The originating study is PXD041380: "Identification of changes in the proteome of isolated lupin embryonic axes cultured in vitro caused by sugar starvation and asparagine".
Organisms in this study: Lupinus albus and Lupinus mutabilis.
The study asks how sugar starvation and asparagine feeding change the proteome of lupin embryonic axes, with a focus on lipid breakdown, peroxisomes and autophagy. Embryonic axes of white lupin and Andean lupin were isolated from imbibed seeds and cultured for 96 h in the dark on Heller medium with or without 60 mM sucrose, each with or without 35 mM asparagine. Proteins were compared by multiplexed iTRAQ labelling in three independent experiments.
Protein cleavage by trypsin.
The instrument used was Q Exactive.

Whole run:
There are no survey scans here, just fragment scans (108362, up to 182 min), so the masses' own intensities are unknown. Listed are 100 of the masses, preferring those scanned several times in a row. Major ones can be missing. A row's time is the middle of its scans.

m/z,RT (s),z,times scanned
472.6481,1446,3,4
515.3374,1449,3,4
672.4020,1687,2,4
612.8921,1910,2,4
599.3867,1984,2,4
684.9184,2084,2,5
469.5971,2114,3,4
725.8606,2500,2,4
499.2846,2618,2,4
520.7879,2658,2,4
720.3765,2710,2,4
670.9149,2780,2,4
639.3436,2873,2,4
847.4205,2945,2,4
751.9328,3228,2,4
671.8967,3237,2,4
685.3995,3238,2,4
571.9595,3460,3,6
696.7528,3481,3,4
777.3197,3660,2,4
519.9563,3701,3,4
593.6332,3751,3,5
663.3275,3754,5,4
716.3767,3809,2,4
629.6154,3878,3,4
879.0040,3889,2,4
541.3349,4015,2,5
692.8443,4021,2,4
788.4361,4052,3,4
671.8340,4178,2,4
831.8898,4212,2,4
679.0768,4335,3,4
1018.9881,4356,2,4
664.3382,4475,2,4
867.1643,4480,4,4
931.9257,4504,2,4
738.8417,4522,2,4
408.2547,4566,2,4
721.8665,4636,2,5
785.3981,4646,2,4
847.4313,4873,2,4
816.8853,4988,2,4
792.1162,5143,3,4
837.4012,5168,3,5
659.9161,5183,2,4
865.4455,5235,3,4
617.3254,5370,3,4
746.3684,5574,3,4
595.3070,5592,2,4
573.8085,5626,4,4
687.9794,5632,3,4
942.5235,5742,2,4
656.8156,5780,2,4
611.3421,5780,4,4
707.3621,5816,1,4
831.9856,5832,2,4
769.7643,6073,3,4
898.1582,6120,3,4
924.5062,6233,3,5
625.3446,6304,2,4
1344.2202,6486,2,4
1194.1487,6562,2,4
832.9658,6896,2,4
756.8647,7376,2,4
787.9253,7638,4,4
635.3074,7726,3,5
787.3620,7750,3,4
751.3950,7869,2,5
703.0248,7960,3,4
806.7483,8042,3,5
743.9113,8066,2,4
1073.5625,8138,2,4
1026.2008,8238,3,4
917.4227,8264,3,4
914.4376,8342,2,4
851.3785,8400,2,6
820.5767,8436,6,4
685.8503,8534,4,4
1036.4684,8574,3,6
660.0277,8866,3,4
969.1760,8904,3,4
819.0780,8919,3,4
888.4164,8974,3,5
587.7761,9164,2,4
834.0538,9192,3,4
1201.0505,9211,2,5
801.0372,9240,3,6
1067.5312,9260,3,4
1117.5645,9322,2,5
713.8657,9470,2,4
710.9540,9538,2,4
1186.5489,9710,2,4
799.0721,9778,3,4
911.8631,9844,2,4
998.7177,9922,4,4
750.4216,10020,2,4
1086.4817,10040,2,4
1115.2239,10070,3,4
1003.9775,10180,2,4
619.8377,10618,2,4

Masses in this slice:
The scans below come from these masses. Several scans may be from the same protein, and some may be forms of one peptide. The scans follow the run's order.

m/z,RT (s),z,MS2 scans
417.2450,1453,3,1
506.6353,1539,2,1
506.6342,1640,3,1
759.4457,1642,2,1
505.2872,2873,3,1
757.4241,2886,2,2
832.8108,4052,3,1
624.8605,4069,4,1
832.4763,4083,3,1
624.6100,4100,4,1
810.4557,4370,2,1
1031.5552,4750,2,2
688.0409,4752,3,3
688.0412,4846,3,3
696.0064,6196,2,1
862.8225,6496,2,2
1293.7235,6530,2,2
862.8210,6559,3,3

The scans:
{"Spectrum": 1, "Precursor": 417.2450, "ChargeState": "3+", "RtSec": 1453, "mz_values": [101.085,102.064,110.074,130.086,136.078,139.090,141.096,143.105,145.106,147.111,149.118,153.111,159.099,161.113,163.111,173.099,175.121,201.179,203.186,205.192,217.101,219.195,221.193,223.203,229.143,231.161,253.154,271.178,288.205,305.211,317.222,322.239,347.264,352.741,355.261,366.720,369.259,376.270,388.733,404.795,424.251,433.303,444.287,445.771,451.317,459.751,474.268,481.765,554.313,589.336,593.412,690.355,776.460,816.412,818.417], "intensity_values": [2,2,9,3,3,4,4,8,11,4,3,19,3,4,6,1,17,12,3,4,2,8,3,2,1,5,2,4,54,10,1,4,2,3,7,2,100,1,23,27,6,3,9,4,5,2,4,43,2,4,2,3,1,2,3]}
Candidate peptides:
1. (itraq8)-RVTDADLR (high)
From: 2-isopropylmalate synthase (Lalb_Chr06g0164461, A0A6A5NCA4, Lupinus albus)
Fragment annotation: {"y1": 175.121, "y2": 288.205, "y4": 474.268, "b1²⁺": 231.161, "b4": 776.460, "b4²⁺": 388.733, "b5²⁺": 424.251, "b6²⁺": 481.765, "y2-NH3": 271.178, "tag ion": 305.211}

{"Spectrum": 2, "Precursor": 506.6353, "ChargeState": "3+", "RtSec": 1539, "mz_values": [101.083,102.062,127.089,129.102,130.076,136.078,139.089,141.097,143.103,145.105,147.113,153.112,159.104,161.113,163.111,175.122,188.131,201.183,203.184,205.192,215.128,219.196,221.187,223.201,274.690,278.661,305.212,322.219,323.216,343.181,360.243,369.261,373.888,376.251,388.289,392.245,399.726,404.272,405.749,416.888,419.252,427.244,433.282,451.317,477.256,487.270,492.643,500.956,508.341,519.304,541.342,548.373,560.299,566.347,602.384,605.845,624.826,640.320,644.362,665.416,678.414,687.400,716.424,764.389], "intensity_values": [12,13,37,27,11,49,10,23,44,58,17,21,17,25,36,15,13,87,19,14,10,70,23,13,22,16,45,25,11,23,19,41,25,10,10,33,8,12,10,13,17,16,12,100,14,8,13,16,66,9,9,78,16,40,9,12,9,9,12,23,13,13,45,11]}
Candidate peptides:
1. (itraq8)-SPINHVDK(itraq8) (very high)
From: Putative bleomycin hydrolase transcription factor WD40-like family (Lalb_Chr18g0049301, A0A6A4NXD2, Lupinus albus)
Fragment annotation: {"y1": 451.317, "y2": 566.347, "y3": 665.416, "b1": 392.245, "b3": 602.384, "b4": 716.424, "b5²⁺": 427.244, "precursor-NH3³⁺": 500.956, "tag ion": 305.212}

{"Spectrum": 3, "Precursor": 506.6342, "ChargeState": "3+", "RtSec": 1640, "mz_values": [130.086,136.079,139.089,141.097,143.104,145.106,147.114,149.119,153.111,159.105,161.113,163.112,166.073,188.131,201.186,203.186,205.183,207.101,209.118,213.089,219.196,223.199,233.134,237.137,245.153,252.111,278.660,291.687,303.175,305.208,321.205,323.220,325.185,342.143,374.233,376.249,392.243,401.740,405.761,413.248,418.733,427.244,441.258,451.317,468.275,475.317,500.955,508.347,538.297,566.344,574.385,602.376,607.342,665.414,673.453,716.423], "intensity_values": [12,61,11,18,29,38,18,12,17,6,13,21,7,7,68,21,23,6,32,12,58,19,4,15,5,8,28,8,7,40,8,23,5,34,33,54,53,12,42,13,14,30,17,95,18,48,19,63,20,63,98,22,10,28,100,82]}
The same precursor as scan 2, but 2 min later. Shared peaks include that scan's b1, b3, b4, b5²⁺, y1, y2 and y3.
Candidate peptides:
1. (itraq8)-SPINHVDK(itraq8) (very high)
From: Putative bleomycin hydrolase transcription factor WD40-like family (Lalb_Chr18g0049301, A0A6A4NXD2, Lupinus albus)
Fragment annotation: {"y1": 451.317, "y2": 566.344, "y3": 665.414, "y4²⁺": 401.740, "b1": 392.243, "b3": 602.376, "b4": 716.423, "b5²⁺": 427.244, "b5-NH3²⁺": 418.733, "a3": 574.385, "precursor-NH3³⁺": 500.955, "int. PIN": 325.185}

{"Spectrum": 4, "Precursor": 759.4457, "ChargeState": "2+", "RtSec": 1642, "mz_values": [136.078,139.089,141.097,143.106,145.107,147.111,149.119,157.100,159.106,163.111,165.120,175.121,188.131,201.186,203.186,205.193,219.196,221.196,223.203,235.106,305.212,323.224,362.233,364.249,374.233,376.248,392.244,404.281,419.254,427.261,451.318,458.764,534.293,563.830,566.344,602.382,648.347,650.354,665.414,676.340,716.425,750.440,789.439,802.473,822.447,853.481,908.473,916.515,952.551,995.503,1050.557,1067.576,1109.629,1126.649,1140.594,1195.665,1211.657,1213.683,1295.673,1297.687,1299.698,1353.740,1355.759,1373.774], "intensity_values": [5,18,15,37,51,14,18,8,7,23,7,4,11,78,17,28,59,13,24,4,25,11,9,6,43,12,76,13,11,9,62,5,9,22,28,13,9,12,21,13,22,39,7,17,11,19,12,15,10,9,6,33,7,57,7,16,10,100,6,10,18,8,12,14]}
Same neutral mass as scan 3, in a different charge state and at about the same time. The peaks in common include that scan's b1, b3, b4, y1, y2 and y3.
Candidate peptides:
1. (itraq8)-SPINHVDK(itraq8) (very high)
From: Putative bleomycin hydrolase transcription factor WD40-like family (Lalb_Chr18g0049301, A0A6A4NXD2, Lupinus albus)
Fragment annotation: {"y1": 451.318, "y2": 566.344, "y3": 665.414, "y4": 802.473, "y5": 916.515, "y5²⁺": 458.764, "y7": 1126.649, "y7²⁺": 563.830, "b1": 392.244, "b3": 602.382, "b4": 716.425, "b5": 853.481, "b6": 952.551, "b7": 1067.576, "b7²⁺": 534.293, "y7-NH3": 1109.629, "b7-NH3": 1050.557, "a1": 364.249, "precursor-H2O²⁺": 750.440, "int. PINHVD": 676.340, "tag ion": 305.212}

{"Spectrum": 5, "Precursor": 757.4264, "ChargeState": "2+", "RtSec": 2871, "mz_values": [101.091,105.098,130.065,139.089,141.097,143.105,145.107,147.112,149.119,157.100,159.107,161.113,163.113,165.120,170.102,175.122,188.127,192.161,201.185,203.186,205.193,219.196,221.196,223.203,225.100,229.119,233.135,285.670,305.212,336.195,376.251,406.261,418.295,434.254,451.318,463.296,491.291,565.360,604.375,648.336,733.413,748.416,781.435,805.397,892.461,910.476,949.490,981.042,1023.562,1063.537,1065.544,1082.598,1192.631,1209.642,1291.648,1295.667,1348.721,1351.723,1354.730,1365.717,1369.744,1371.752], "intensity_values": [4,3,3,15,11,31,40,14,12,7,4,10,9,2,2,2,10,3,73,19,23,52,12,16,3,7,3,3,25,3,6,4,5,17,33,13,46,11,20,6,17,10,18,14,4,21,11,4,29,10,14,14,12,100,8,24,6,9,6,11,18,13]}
Candidate peptides:
1. (itraq8)-WIESENK(itraq8) (high)
From: Putative bleomycin hydrolase transcription factor WD40-like family (Lalb_Chr18g0049301, A0A6A4NXD2, Lupinus albus)
Fragment annotation: {"y1": 451.318, "y2": 565.360, "y4": 781.435, "y5": 910.476, "y6": 1023.562, "b1": 491.291, "b2": 604.375, "b3": 733.413, "b5": 949.490, "b6": 1063.537, "y5-H2O": 892.461, "a1": 463.296, "precursor-H2O²⁺": 748.416, "tag ion": 305.212}

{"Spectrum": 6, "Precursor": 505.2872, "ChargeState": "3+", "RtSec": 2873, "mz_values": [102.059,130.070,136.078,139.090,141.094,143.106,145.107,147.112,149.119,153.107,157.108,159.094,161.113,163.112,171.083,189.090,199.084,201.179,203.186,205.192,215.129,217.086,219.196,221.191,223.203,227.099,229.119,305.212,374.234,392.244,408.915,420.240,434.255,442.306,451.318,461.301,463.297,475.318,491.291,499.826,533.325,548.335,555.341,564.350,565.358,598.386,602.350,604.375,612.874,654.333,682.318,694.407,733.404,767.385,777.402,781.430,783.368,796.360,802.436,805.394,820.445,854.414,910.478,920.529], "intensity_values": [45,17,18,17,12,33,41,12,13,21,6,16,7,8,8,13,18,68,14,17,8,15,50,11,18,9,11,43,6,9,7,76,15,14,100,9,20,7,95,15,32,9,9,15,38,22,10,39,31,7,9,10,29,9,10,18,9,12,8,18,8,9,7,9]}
The same neutral mass as scan 5, at another charge and at about the same time. Shared peaks include that scan's b1, b2, b3, y1, y2, y4 and y5.
Candidate peptides:
1. (itraq8)-WIESENK(itraq8) (very high)
From: Putative bleomycin hydrolase transcription factor WD40-like family (Lalb_Chr18g0049301, A0A6A4NXD2, Lupinus albus)
Fragment annotation: {"y1": 451.318, "y2": 565.358, "y3": 694.407, "y4": 781.430, "y5": 910.478, "b1": 491.291, "b2": 604.375, "b3": 733.404, "b4": 820.445, "y2-NH3": 548.335, "b4-H2O": 802.436, "a1": 463.297, "Imm-W": 159.094, "tag ion": 305.212}

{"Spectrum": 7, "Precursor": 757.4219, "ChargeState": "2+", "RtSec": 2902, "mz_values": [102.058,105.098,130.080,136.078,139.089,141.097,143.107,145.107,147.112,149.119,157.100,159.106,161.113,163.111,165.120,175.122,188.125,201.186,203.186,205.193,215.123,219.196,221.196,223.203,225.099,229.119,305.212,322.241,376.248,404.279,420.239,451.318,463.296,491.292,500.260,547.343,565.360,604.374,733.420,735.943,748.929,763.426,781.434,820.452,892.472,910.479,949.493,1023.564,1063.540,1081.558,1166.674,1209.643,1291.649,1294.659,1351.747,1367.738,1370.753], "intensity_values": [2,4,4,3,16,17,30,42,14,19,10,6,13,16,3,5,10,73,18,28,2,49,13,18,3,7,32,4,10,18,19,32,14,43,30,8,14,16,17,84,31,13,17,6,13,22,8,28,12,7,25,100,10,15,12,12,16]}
The same precursor as scan 5. The peaks in common include scan 5's b3, b5, b6, y1, y2, y4, y5 and y6.
Candidate peptides:
1. (itraq8)-WIESENK(itraq8) (high)
From: Putative bleomycin hydrolase transcription factor WD40-like family (Lalb_Chr18g0049301, A0A6A4NXD2, Lupinus albus)
Fragment annotation: {"y1": 451.318, "y2": 565.360, "y4": 781.434, "y5": 910.479, "y6": 1023.564, "b1": 491.292, "b2": 604.374, "b3": 733.420, "b4": 820.452, "b5": 949.493, "b6": 1063.540, "y4-H2O": 763.426, "y5-H2O": 892.472, "a1": 463.296, "tag ion": 305.212}

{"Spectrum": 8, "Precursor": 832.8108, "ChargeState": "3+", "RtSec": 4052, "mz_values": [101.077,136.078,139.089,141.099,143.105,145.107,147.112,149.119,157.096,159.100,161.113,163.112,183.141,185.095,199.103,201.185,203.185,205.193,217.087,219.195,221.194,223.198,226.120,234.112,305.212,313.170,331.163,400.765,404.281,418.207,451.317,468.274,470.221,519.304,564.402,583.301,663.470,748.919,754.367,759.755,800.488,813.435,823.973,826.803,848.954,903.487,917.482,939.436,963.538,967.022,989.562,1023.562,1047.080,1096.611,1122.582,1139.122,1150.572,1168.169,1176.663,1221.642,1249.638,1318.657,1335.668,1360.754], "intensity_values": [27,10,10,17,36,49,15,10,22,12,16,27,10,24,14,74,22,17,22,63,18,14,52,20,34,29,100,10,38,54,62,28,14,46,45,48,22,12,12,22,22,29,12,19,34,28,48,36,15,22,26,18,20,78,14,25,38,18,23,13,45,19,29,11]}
Candidate peptides:
1. (itraq8)-VDWK(itraq8)ETQ(deam)EAHVLK(itraq8) (high)
From: SHSP domain-containing protein (LLUT_LOCUS14540, A0AAV1WVT6, Lupinus luteus)
Fragment annotation: {"y1": 451.317, "y2": 564.402, "y3": 663.470, "y4²⁺": 400.765, "y11²⁺": 989.562, "y12²⁺": 1047.080, "b1": 404.281, "b2": 519.304, "b7²⁺": 748.919, "b8²⁺": 813.435, "b9²⁺": 848.954, "b10²⁺": 917.482, "b11²⁺": 967.022, "b12²⁺": 1023.562, "precursor-H2O³⁺": 826.803, "tag ion": 305.212}

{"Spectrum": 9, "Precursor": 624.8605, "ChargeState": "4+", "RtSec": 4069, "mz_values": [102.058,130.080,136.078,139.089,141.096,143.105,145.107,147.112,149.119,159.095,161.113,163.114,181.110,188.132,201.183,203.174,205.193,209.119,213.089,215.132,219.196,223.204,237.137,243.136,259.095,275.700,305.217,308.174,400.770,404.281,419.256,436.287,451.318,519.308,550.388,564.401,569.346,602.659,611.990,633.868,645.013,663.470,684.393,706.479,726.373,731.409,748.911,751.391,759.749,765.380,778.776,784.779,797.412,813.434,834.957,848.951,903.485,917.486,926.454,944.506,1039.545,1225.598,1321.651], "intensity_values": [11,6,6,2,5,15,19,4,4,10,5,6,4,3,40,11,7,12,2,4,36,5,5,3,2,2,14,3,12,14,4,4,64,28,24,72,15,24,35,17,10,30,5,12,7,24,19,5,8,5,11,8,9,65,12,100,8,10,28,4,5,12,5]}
Same neutral mass as scan 8, in a different charge state and at about the same time. The peaks in common include that scan's b7²⁺, b8²⁺, b9²⁺, b10²⁺, y1, y2, y3 and y4²⁺.
Candidate peptides:
1. (itraq8)-VDWK(itraq8)ETQ(deam)EAHVLK(itraq8) (very high)
From: SHSP domain-containing protein (LLUT_LOCUS14540, A0AAV1WVT6, Lupinus luteus)
Fragment annotation: {"y1": 451.318, "y2": 564.401, "y3": 663.470, "y4²⁺": 400.770, "y5²⁺": 436.287, "b1": 404.281, "b2": 519.308, "b4²⁺": 569.346, "b5²⁺": 633.868, "b6²⁺": 684.393, "b7²⁺": 748.911, "b8²⁺": 813.434, "b9²⁺": 848.951, "b10²⁺": 917.486, "b10³⁺": 611.990, "b11³⁺": 645.013, "int. Q(deam)E": 259.095, "int. AHV": 308.174}

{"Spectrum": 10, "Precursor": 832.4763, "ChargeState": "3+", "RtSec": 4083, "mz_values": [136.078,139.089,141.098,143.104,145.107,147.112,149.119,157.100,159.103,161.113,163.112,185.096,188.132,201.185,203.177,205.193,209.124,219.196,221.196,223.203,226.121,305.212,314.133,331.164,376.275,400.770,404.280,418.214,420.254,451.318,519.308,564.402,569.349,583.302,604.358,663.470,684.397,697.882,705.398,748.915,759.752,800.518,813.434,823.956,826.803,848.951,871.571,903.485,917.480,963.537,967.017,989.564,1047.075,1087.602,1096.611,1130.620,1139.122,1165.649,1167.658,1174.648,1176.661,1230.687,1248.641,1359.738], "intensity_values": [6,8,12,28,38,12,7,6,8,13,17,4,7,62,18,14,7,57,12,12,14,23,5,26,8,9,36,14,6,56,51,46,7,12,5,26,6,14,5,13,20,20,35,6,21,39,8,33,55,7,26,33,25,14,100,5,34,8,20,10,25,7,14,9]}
Relative to scan 8, this peptide measures about 1.00 Da lighter. Recurring here: scan 8's b1, b2, y1, y2, y3 and y4²⁺.
Candidate peptides:
1. (itraq8)-VDWK(itraq8)ETQEAHVLK(itraq8) (high)
From: SHSP domain-containing protein (LLUT_LOCUS14540, A0AAV1WVT6, Lupinus luteus)
Fragment annotation: {"y1": 451.318, "y2": 564.402, "y3": 663.470, "y4": 800.518, "y4²⁺": 400.770, "y5": 871.571, "b1": 404.280, "b2": 519.308, "b4²⁺": 569.349, "b6²⁺": 684.397, "precursor-NH3³⁺": 826.803, "tag ion": 305.212}

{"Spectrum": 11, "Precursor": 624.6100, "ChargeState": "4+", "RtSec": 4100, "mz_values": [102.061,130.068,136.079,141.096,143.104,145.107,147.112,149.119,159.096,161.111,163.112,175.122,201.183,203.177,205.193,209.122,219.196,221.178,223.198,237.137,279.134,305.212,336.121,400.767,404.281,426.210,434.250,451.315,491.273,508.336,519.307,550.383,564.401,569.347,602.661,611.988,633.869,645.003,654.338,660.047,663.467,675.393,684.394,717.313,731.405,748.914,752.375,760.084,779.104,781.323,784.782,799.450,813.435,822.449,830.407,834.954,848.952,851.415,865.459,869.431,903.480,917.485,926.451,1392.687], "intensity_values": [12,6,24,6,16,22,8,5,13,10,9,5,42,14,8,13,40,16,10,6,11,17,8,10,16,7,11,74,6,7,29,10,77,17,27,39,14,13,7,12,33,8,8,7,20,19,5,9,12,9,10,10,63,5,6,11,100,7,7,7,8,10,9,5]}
The same neutral mass as scan 10, at another charge and at about the same time. Recurring here: scan 10's b1, b2, b4²⁺, b6²⁺, y1, y2, y3 and y4²⁺.
Candidate peptides:
1. (itraq8)-VDWK(itraq8)ETQEAHVLK(itraq8) (high)
From: SHSP domain-containing protein (LLUT_LOCUS14540, A0AAV1WVT6, Lupinus luteus)
Fragment annotation: {"y1": 451.315, "y2": 564.401, "y3": 663.467, "y4²⁺": 400.767, "b1": 404.281, "b2": 519.307, "b4²⁺": 569.347, "b5²⁺": 633.869, "b6²⁺": 684.394, "b6-H2O²⁺": 675.393, "tag ion": 305.212}

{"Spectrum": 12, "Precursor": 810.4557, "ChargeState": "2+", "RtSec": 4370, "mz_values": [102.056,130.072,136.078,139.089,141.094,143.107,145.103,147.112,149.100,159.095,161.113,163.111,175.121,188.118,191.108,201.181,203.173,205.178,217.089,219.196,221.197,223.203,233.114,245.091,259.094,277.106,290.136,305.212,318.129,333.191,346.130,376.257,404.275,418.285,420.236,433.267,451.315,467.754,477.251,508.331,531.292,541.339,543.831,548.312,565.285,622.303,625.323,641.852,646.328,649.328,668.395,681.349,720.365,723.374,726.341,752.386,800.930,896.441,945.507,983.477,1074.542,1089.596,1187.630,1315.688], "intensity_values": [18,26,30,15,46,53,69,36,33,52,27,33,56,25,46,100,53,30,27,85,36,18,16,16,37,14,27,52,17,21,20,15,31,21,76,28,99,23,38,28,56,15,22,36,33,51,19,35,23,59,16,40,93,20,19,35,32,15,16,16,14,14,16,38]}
Candidate peptides:
1. (itraq8)-QLEVTVN(deam)GIGER (low)
From: 2-isopropylmalate synthase (Lalb_Chr06g0164461, A0A6A5NCA4, Lupinus albus), if the peptide is right
Fragment annotation: {"y1": 175.121, "y5": 531.292, "y6": 646.328, "y9": 945.507, "y10": 1074.542, "y11": 1187.630, "b1": 433.267, "b7": 1089.596, "Imm-E": 102.056, "tag ion": 305.212}

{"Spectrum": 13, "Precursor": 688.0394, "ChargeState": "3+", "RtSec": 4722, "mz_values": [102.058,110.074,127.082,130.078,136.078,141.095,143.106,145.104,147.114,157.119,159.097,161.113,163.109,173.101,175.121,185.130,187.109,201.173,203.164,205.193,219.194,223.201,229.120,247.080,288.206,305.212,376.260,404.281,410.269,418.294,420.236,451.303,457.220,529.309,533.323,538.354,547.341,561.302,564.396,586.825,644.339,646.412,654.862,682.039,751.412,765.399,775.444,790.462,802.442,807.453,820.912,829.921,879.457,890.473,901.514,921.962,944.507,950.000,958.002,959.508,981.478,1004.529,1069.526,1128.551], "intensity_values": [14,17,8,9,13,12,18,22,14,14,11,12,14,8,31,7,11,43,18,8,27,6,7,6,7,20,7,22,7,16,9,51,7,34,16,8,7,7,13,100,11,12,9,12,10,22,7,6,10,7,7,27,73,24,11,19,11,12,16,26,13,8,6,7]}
Candidate peptides:
1. (itraq8)-VEIEDDRVLQISGER (very high)
From: SHSP domain-containing protein (LLUT_LOCUS14540, A0AAV1WVT6, Lupinus luteus)
Fragment annotation: {"y1": 175.121, "y5": 561.302, "y7": 802.442, "y8": 901.514, "y9²⁺": 529.309, "y10²⁺": 586.825, "y11²⁺": 644.339, "y13²⁺": 765.399, "y14²⁺": 829.921, "b1": 404.281, "b2": 533.323, "b3": 646.412, "b4": 775.444, "b5": 890.473, "b10²⁺": 751.412, "b14²⁺": 944.507, "y14-H2O²⁺": 820.912, "precursor-H2O³⁺": 682.039, "tag ion": 305.212}

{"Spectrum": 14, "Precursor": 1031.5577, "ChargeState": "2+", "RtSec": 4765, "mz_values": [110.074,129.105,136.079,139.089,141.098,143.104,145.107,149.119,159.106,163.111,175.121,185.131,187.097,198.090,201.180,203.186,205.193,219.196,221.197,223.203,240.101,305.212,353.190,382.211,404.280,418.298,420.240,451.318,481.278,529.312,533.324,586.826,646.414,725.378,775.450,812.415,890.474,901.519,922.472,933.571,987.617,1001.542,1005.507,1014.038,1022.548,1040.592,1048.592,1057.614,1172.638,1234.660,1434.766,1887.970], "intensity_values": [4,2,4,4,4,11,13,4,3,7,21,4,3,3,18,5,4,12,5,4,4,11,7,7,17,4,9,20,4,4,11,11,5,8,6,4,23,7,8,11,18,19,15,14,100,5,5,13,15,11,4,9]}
The same neutral mass as scan 13, in a different charge state. The peaks in common include that scan's b2, b3, b4, b5, y1, y8, y9²⁺ and y10²⁺.
Candidate peptides:
1. (itraq8)-VEIEDDRVLQISGER (very high)
From: SHSP domain-containing protein (LLUT_LOCUS14540, A0AAV1WVT6, Lupinus luteus)
Fragment annotation: {"y1": 175.121, "y8": 901.519, "y9": 1057.614, "y9²⁺": 529.312, "y10": 1172.638, "y10²⁺": 586.826, "b1": 404.280, "b2": 533.324, "b3": 646.414, "b4": 775.450, "b5": 890.474, "b6": 1005.507, "b14": 1887.970, "y9-NH3": 1040.592, "precursor-H2O²⁺": 1022.548, "tag ion": 305.212}

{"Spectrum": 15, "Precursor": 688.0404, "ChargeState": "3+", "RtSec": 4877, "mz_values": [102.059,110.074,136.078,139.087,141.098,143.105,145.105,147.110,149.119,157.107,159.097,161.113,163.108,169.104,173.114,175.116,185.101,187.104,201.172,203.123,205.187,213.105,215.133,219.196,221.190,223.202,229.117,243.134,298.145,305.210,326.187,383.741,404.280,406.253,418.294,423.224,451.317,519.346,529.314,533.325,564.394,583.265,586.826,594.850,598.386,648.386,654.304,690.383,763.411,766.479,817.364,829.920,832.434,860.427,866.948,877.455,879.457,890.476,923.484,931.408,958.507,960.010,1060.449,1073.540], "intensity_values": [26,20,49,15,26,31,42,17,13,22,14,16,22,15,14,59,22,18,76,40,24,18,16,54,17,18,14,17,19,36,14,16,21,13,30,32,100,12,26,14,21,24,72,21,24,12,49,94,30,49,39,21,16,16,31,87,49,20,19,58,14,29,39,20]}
Same neutral mass as scan 14, in a different charge state, but 2 min later. The peaks in common include that scan's b1, b2, b5, y1, y9²⁺ and y10²⁺.
Candidate peptides:
1. (itraq8)-VEIEDDRVLQISGER (high)
From: SHSP domain-containing protein (LLUT_LOCUS14540, A0AAV1WVT6, Lupinus luteus)
Fragment annotation: {"y1": 175.116, "y9²⁺": 529.314, "y10²⁺": 586.826, "y14²⁺": 829.920, "b1": 404.280, "b2": 533.325, "b5": 890.476, "y1-H2O": 157.107, "tag ion": 305.210}

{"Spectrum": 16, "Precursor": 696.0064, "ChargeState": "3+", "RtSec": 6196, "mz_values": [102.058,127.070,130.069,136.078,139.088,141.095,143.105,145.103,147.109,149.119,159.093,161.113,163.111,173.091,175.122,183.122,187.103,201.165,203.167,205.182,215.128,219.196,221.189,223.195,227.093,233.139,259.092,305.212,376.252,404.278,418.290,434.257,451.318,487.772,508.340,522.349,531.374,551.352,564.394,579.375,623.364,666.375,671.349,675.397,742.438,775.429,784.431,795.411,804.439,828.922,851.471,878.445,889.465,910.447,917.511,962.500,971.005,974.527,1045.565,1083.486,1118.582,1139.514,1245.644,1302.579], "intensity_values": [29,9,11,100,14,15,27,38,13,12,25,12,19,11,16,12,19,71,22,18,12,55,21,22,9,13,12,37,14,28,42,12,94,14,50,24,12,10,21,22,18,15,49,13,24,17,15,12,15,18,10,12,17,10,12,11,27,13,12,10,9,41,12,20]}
Candidate peptides:
1. (itraq8)-VFDEN(deam)GDGYIC(mmts)AK(itraq8) (very high)
From: EF-hand domain-containing protein (LLUT_LOCUS29441, A0AAV1Y4X9, Lupinus luteus)
Fragment annotation: {"y1": 451.318, "y2": 522.349, "y3": 671.349, "y4": 784.431, "b1": 404.278, "b2": 551.352, "b3": 666.375, "b4": 795.411, "b5": 910.447, "b8": 1139.514, "b9": 1302.579, "Imm-Y": 136.078, "tag ion": 305.212}

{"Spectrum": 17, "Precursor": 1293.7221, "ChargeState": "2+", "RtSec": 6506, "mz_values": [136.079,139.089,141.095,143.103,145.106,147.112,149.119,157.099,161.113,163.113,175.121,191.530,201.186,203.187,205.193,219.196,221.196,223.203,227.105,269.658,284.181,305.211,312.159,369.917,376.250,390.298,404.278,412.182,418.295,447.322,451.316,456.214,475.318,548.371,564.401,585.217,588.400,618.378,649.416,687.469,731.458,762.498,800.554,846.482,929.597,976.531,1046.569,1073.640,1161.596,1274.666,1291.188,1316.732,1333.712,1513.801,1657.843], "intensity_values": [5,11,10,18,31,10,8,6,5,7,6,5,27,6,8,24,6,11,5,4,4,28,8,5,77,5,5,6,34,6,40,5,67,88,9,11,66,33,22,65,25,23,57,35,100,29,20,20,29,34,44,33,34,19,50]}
Candidate peptides:
1. (itraq8)-AVLVLEPEN(deam)GGEPVDITPK(itraq8) (high)
From: Putative bleomycin hydrolase transcription factor WD40-like family (Lalb_Chr18g0049301, A0A6A4NXD2, Lupinus albus)
Fragment annotation: {"y1": 451.316, "y2": 548.371, "y3": 649.416, "y4": 762.498, "y7": 1073.640, "y10": 1316.732, "y13": 1657.843, "b1": 376.250, "b2": 475.318, "b3": 588.400, "b4": 687.469, "b5": 800.554, "b6": 929.597, "b12": 1513.801, "a2": 447.322, "int. PEN(deam)GGE": 585.217, "tag ion": 305.211}

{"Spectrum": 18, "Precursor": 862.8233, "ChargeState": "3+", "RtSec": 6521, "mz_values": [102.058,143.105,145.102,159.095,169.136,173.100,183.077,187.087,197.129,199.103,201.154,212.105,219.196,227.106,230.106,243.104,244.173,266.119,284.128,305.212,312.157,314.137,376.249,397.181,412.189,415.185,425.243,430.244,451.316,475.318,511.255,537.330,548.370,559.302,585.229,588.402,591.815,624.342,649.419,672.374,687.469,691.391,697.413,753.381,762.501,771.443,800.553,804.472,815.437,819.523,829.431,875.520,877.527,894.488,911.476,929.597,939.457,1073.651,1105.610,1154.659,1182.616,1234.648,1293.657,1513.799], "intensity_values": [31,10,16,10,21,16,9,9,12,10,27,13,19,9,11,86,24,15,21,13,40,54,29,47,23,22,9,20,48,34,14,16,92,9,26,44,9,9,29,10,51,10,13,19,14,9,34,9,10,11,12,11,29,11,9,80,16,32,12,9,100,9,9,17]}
Same neutral mass as scan 17, in a different charge state and at about the same time. Shared peaks include scan 17's b5, b6, b12, y1, y2, y3, y4 and y7.
Candidate peptides:
1. (itraq8)-AVLVLEPEN(deam)GGEPVDITPK(itraq8) (high)
From: Putative bleomycin hydrolase transcription factor WD40-like family (Lalb_Chr18g0049301, A0A6A4NXD2, Lupinus albus)
Fragment annotation: {"y1": 451.316, "y2": 548.370, "y3": 649.419, "y4": 762.501, "y5": 877.527, "y7": 1073.651, "y7²⁺": 537.330, "y13²⁺": 829.431, "b1": 376.249, "b2": 475.318, "b3": 588.402, "b4": 687.469, "b5": 800.553, "b6": 929.597, "b12": 1513.799, "int. PVD": 312.157, "tag ion": 305.212}

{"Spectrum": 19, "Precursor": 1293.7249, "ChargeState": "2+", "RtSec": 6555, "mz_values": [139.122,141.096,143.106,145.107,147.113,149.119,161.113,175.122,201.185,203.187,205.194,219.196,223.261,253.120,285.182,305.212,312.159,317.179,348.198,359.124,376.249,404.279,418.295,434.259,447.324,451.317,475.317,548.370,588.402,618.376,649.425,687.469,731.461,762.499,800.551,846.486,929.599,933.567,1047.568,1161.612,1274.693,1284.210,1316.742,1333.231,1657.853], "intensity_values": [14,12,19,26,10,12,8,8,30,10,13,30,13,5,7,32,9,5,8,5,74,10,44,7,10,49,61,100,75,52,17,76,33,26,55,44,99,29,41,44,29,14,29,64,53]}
Same precursor as scan 17. Shared peaks include scan 17's b4, b5, b6, y1, y2, y4, y10 and y13.
Candidate peptides:
1. (itraq8)-AVLVLEPEN(deam)GGEPVDITPK(itraq8) (high)
From: Putative bleomycin hydrolase transcription factor WD40-like family (Lalb_Chr18g0049301, A0A6A4NXD2, Lupinus albus)
Fragment annotation: {"y1": 451.317, "y2": 548.370, "y4": 762.499, "y10": 1316.742, "y13": 1657.853, "b1": 376.249, "b2": 475.317, "b3": 588.402, "b4": 687.469, "b5": 800.551, "b6": 929.599, "y17-H2O²⁺": 1047.568, "a2": 447.324, "tag ion": 305.212}

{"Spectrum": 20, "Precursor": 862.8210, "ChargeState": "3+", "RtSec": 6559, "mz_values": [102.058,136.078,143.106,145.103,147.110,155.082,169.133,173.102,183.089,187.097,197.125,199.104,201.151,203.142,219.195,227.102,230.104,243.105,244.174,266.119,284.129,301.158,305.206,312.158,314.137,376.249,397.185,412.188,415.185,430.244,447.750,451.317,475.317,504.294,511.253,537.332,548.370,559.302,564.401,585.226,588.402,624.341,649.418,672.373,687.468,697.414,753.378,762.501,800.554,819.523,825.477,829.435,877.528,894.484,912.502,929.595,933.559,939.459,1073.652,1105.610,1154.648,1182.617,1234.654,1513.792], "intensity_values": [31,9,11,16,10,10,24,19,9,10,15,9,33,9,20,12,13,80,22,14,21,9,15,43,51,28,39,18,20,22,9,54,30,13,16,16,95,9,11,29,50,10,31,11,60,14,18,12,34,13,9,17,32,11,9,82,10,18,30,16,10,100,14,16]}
The same neutral mass as scan 19, in a different charge state and at about the same time. Shared peaks include that scan's b2, b3, b4, b5, b6, y1, y2 and y4.
Candidate peptides:
1. (itraq8)-AVLVLEPEN(deam)GGEPVDITPK(itraq8) (high)
From: Putative bleomycin hydrolase transcription factor WD40-like family (Lalb_Chr18g0049301, A0A6A4NXD2, Lupinus albus)
Fragment annotation: {"y1": 451.317, "y2": 548.370, "y3": 649.418, "y4": 762.501, "y5": 877.528, "y7": 1073.652, "y7²⁺": 537.332, "y13²⁺": 829.435, "b1": 376.249, "b2": 475.317, "b3": 588.402, "b4": 687.468, "b5": 800.554, "b6": 929.595, "b12": 1513.792, "int. PVD": 312.158}

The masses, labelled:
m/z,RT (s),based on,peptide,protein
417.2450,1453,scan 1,(itraq8)-RVTDADLR,2-isopropylmalate synthase (A0A6A5NCA4)
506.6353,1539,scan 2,(itraq8)-SPINHVDK(itraq8),Putative bleomycin hydrolase transcription factor WD40-like family (A0A6A4NXD2)
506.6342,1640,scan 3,(itraq8)-SPINHVDK(itraq8),Putative bleomycin hydrolase transcription factor WD40-like family (A0A6A4NXD2)
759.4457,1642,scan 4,(itraq8)-SPINHVDK(itraq8),Putative bleomycin hydrolase transcription factor WD40-like family (A0A6A4NXD2)
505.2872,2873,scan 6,(itraq8)-WIESENK(itraq8),Putative bleomycin hydrolase transcription factor WD40-like family (A0A6A4NXD2)
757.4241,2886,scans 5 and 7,(itraq8)-WIESENK(itraq8),Putative bleomycin hydrolase transcription factor WD40-like family (A0A6A4NXD2)
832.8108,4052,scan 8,(itraq8)-VDWK(itraq8)ETQ(deam)EAHVLK(itraq8),SHSP domain-containing protein (A0AAV1WVT6)
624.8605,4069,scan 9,(itraq8)-VDWK(itraq8)ETQ(deam)EAHVLK(itraq8),SHSP domain-containing protein (A0AAV1WVT6)
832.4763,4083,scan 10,(itraq8)-VDWK(itraq8)ETQEAHVLK(itraq8),SHSP domain-containing protein (A0AAV1WVT6)
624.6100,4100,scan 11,(itraq8)-VDWK(itraq8)ETQEAHVLK(itraq8),SHSP domain-containing protein (A0AAV1WVT6)
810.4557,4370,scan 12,(itraq8)-QLEVTVN(deam)GIGER (uncertain),"2-isopropylmalate synthase (A0A6A5NCA4), if the peptide is right"
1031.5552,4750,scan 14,(itraq8)-VEIEDDRVLQISGER,SHSP domain-containing protein (A0AAV1WVT6)
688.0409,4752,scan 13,(itraq8)-VEIEDDRVLQISGER,SHSP domain-containing protein (A0AAV1WVT6)
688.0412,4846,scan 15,(itraq8)-VEIEDDRVLQISGER,SHSP domain-containing protein (A0AAV1WVT6)
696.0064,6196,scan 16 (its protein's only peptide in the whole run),(itraq8)-VFDEN(deam)GDGYIC(mmts)AK(itraq8),EF-hand domain-containing protein (A0AAV1Y4X9) (rests on one peptide)
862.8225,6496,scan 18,(itraq8)-AVLVLEPEN(deam)GGEPVDITPK(itraq8),Putative bleomycin hydrolase transcription factor WD40-like family (A0A6A4NXD2)
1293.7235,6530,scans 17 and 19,(itraq8)-AVLVLEPEN(deam)GGEPVDITPK(itraq8),Putative bleomycin hydrolase transcription factor WD40-like family (A0A6A4NXD2)
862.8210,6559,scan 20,(itraq8)-AVLVLEPEN(deam)GGEPVDITPK(itraq8),Putative bleomycin hydrolase transcription factor WD40-like family (A0A6A4NXD2)

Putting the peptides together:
- Scans 2, 3, 4, 5, 6, 7, 17, 18, 19 and 20: 3 peptides of Putative bleomycin hydrolase transcription factor WD40-like family (Lalb_Chr18g0049301, A0A6A4NXD2, Lupinus albus). These scans cover residues 107-125, 321-327 and 631-638 of its 726 residues.
- Scans 8, 9, 10, 11, 13, 14 and 15: 2 peptides of SHSP domain-containing protein (LLUT_LOCUS14540, A0AAV1WVT6, Lupinus luteus). These scans cover residues 51-63 and 76-90 of its 156 residues.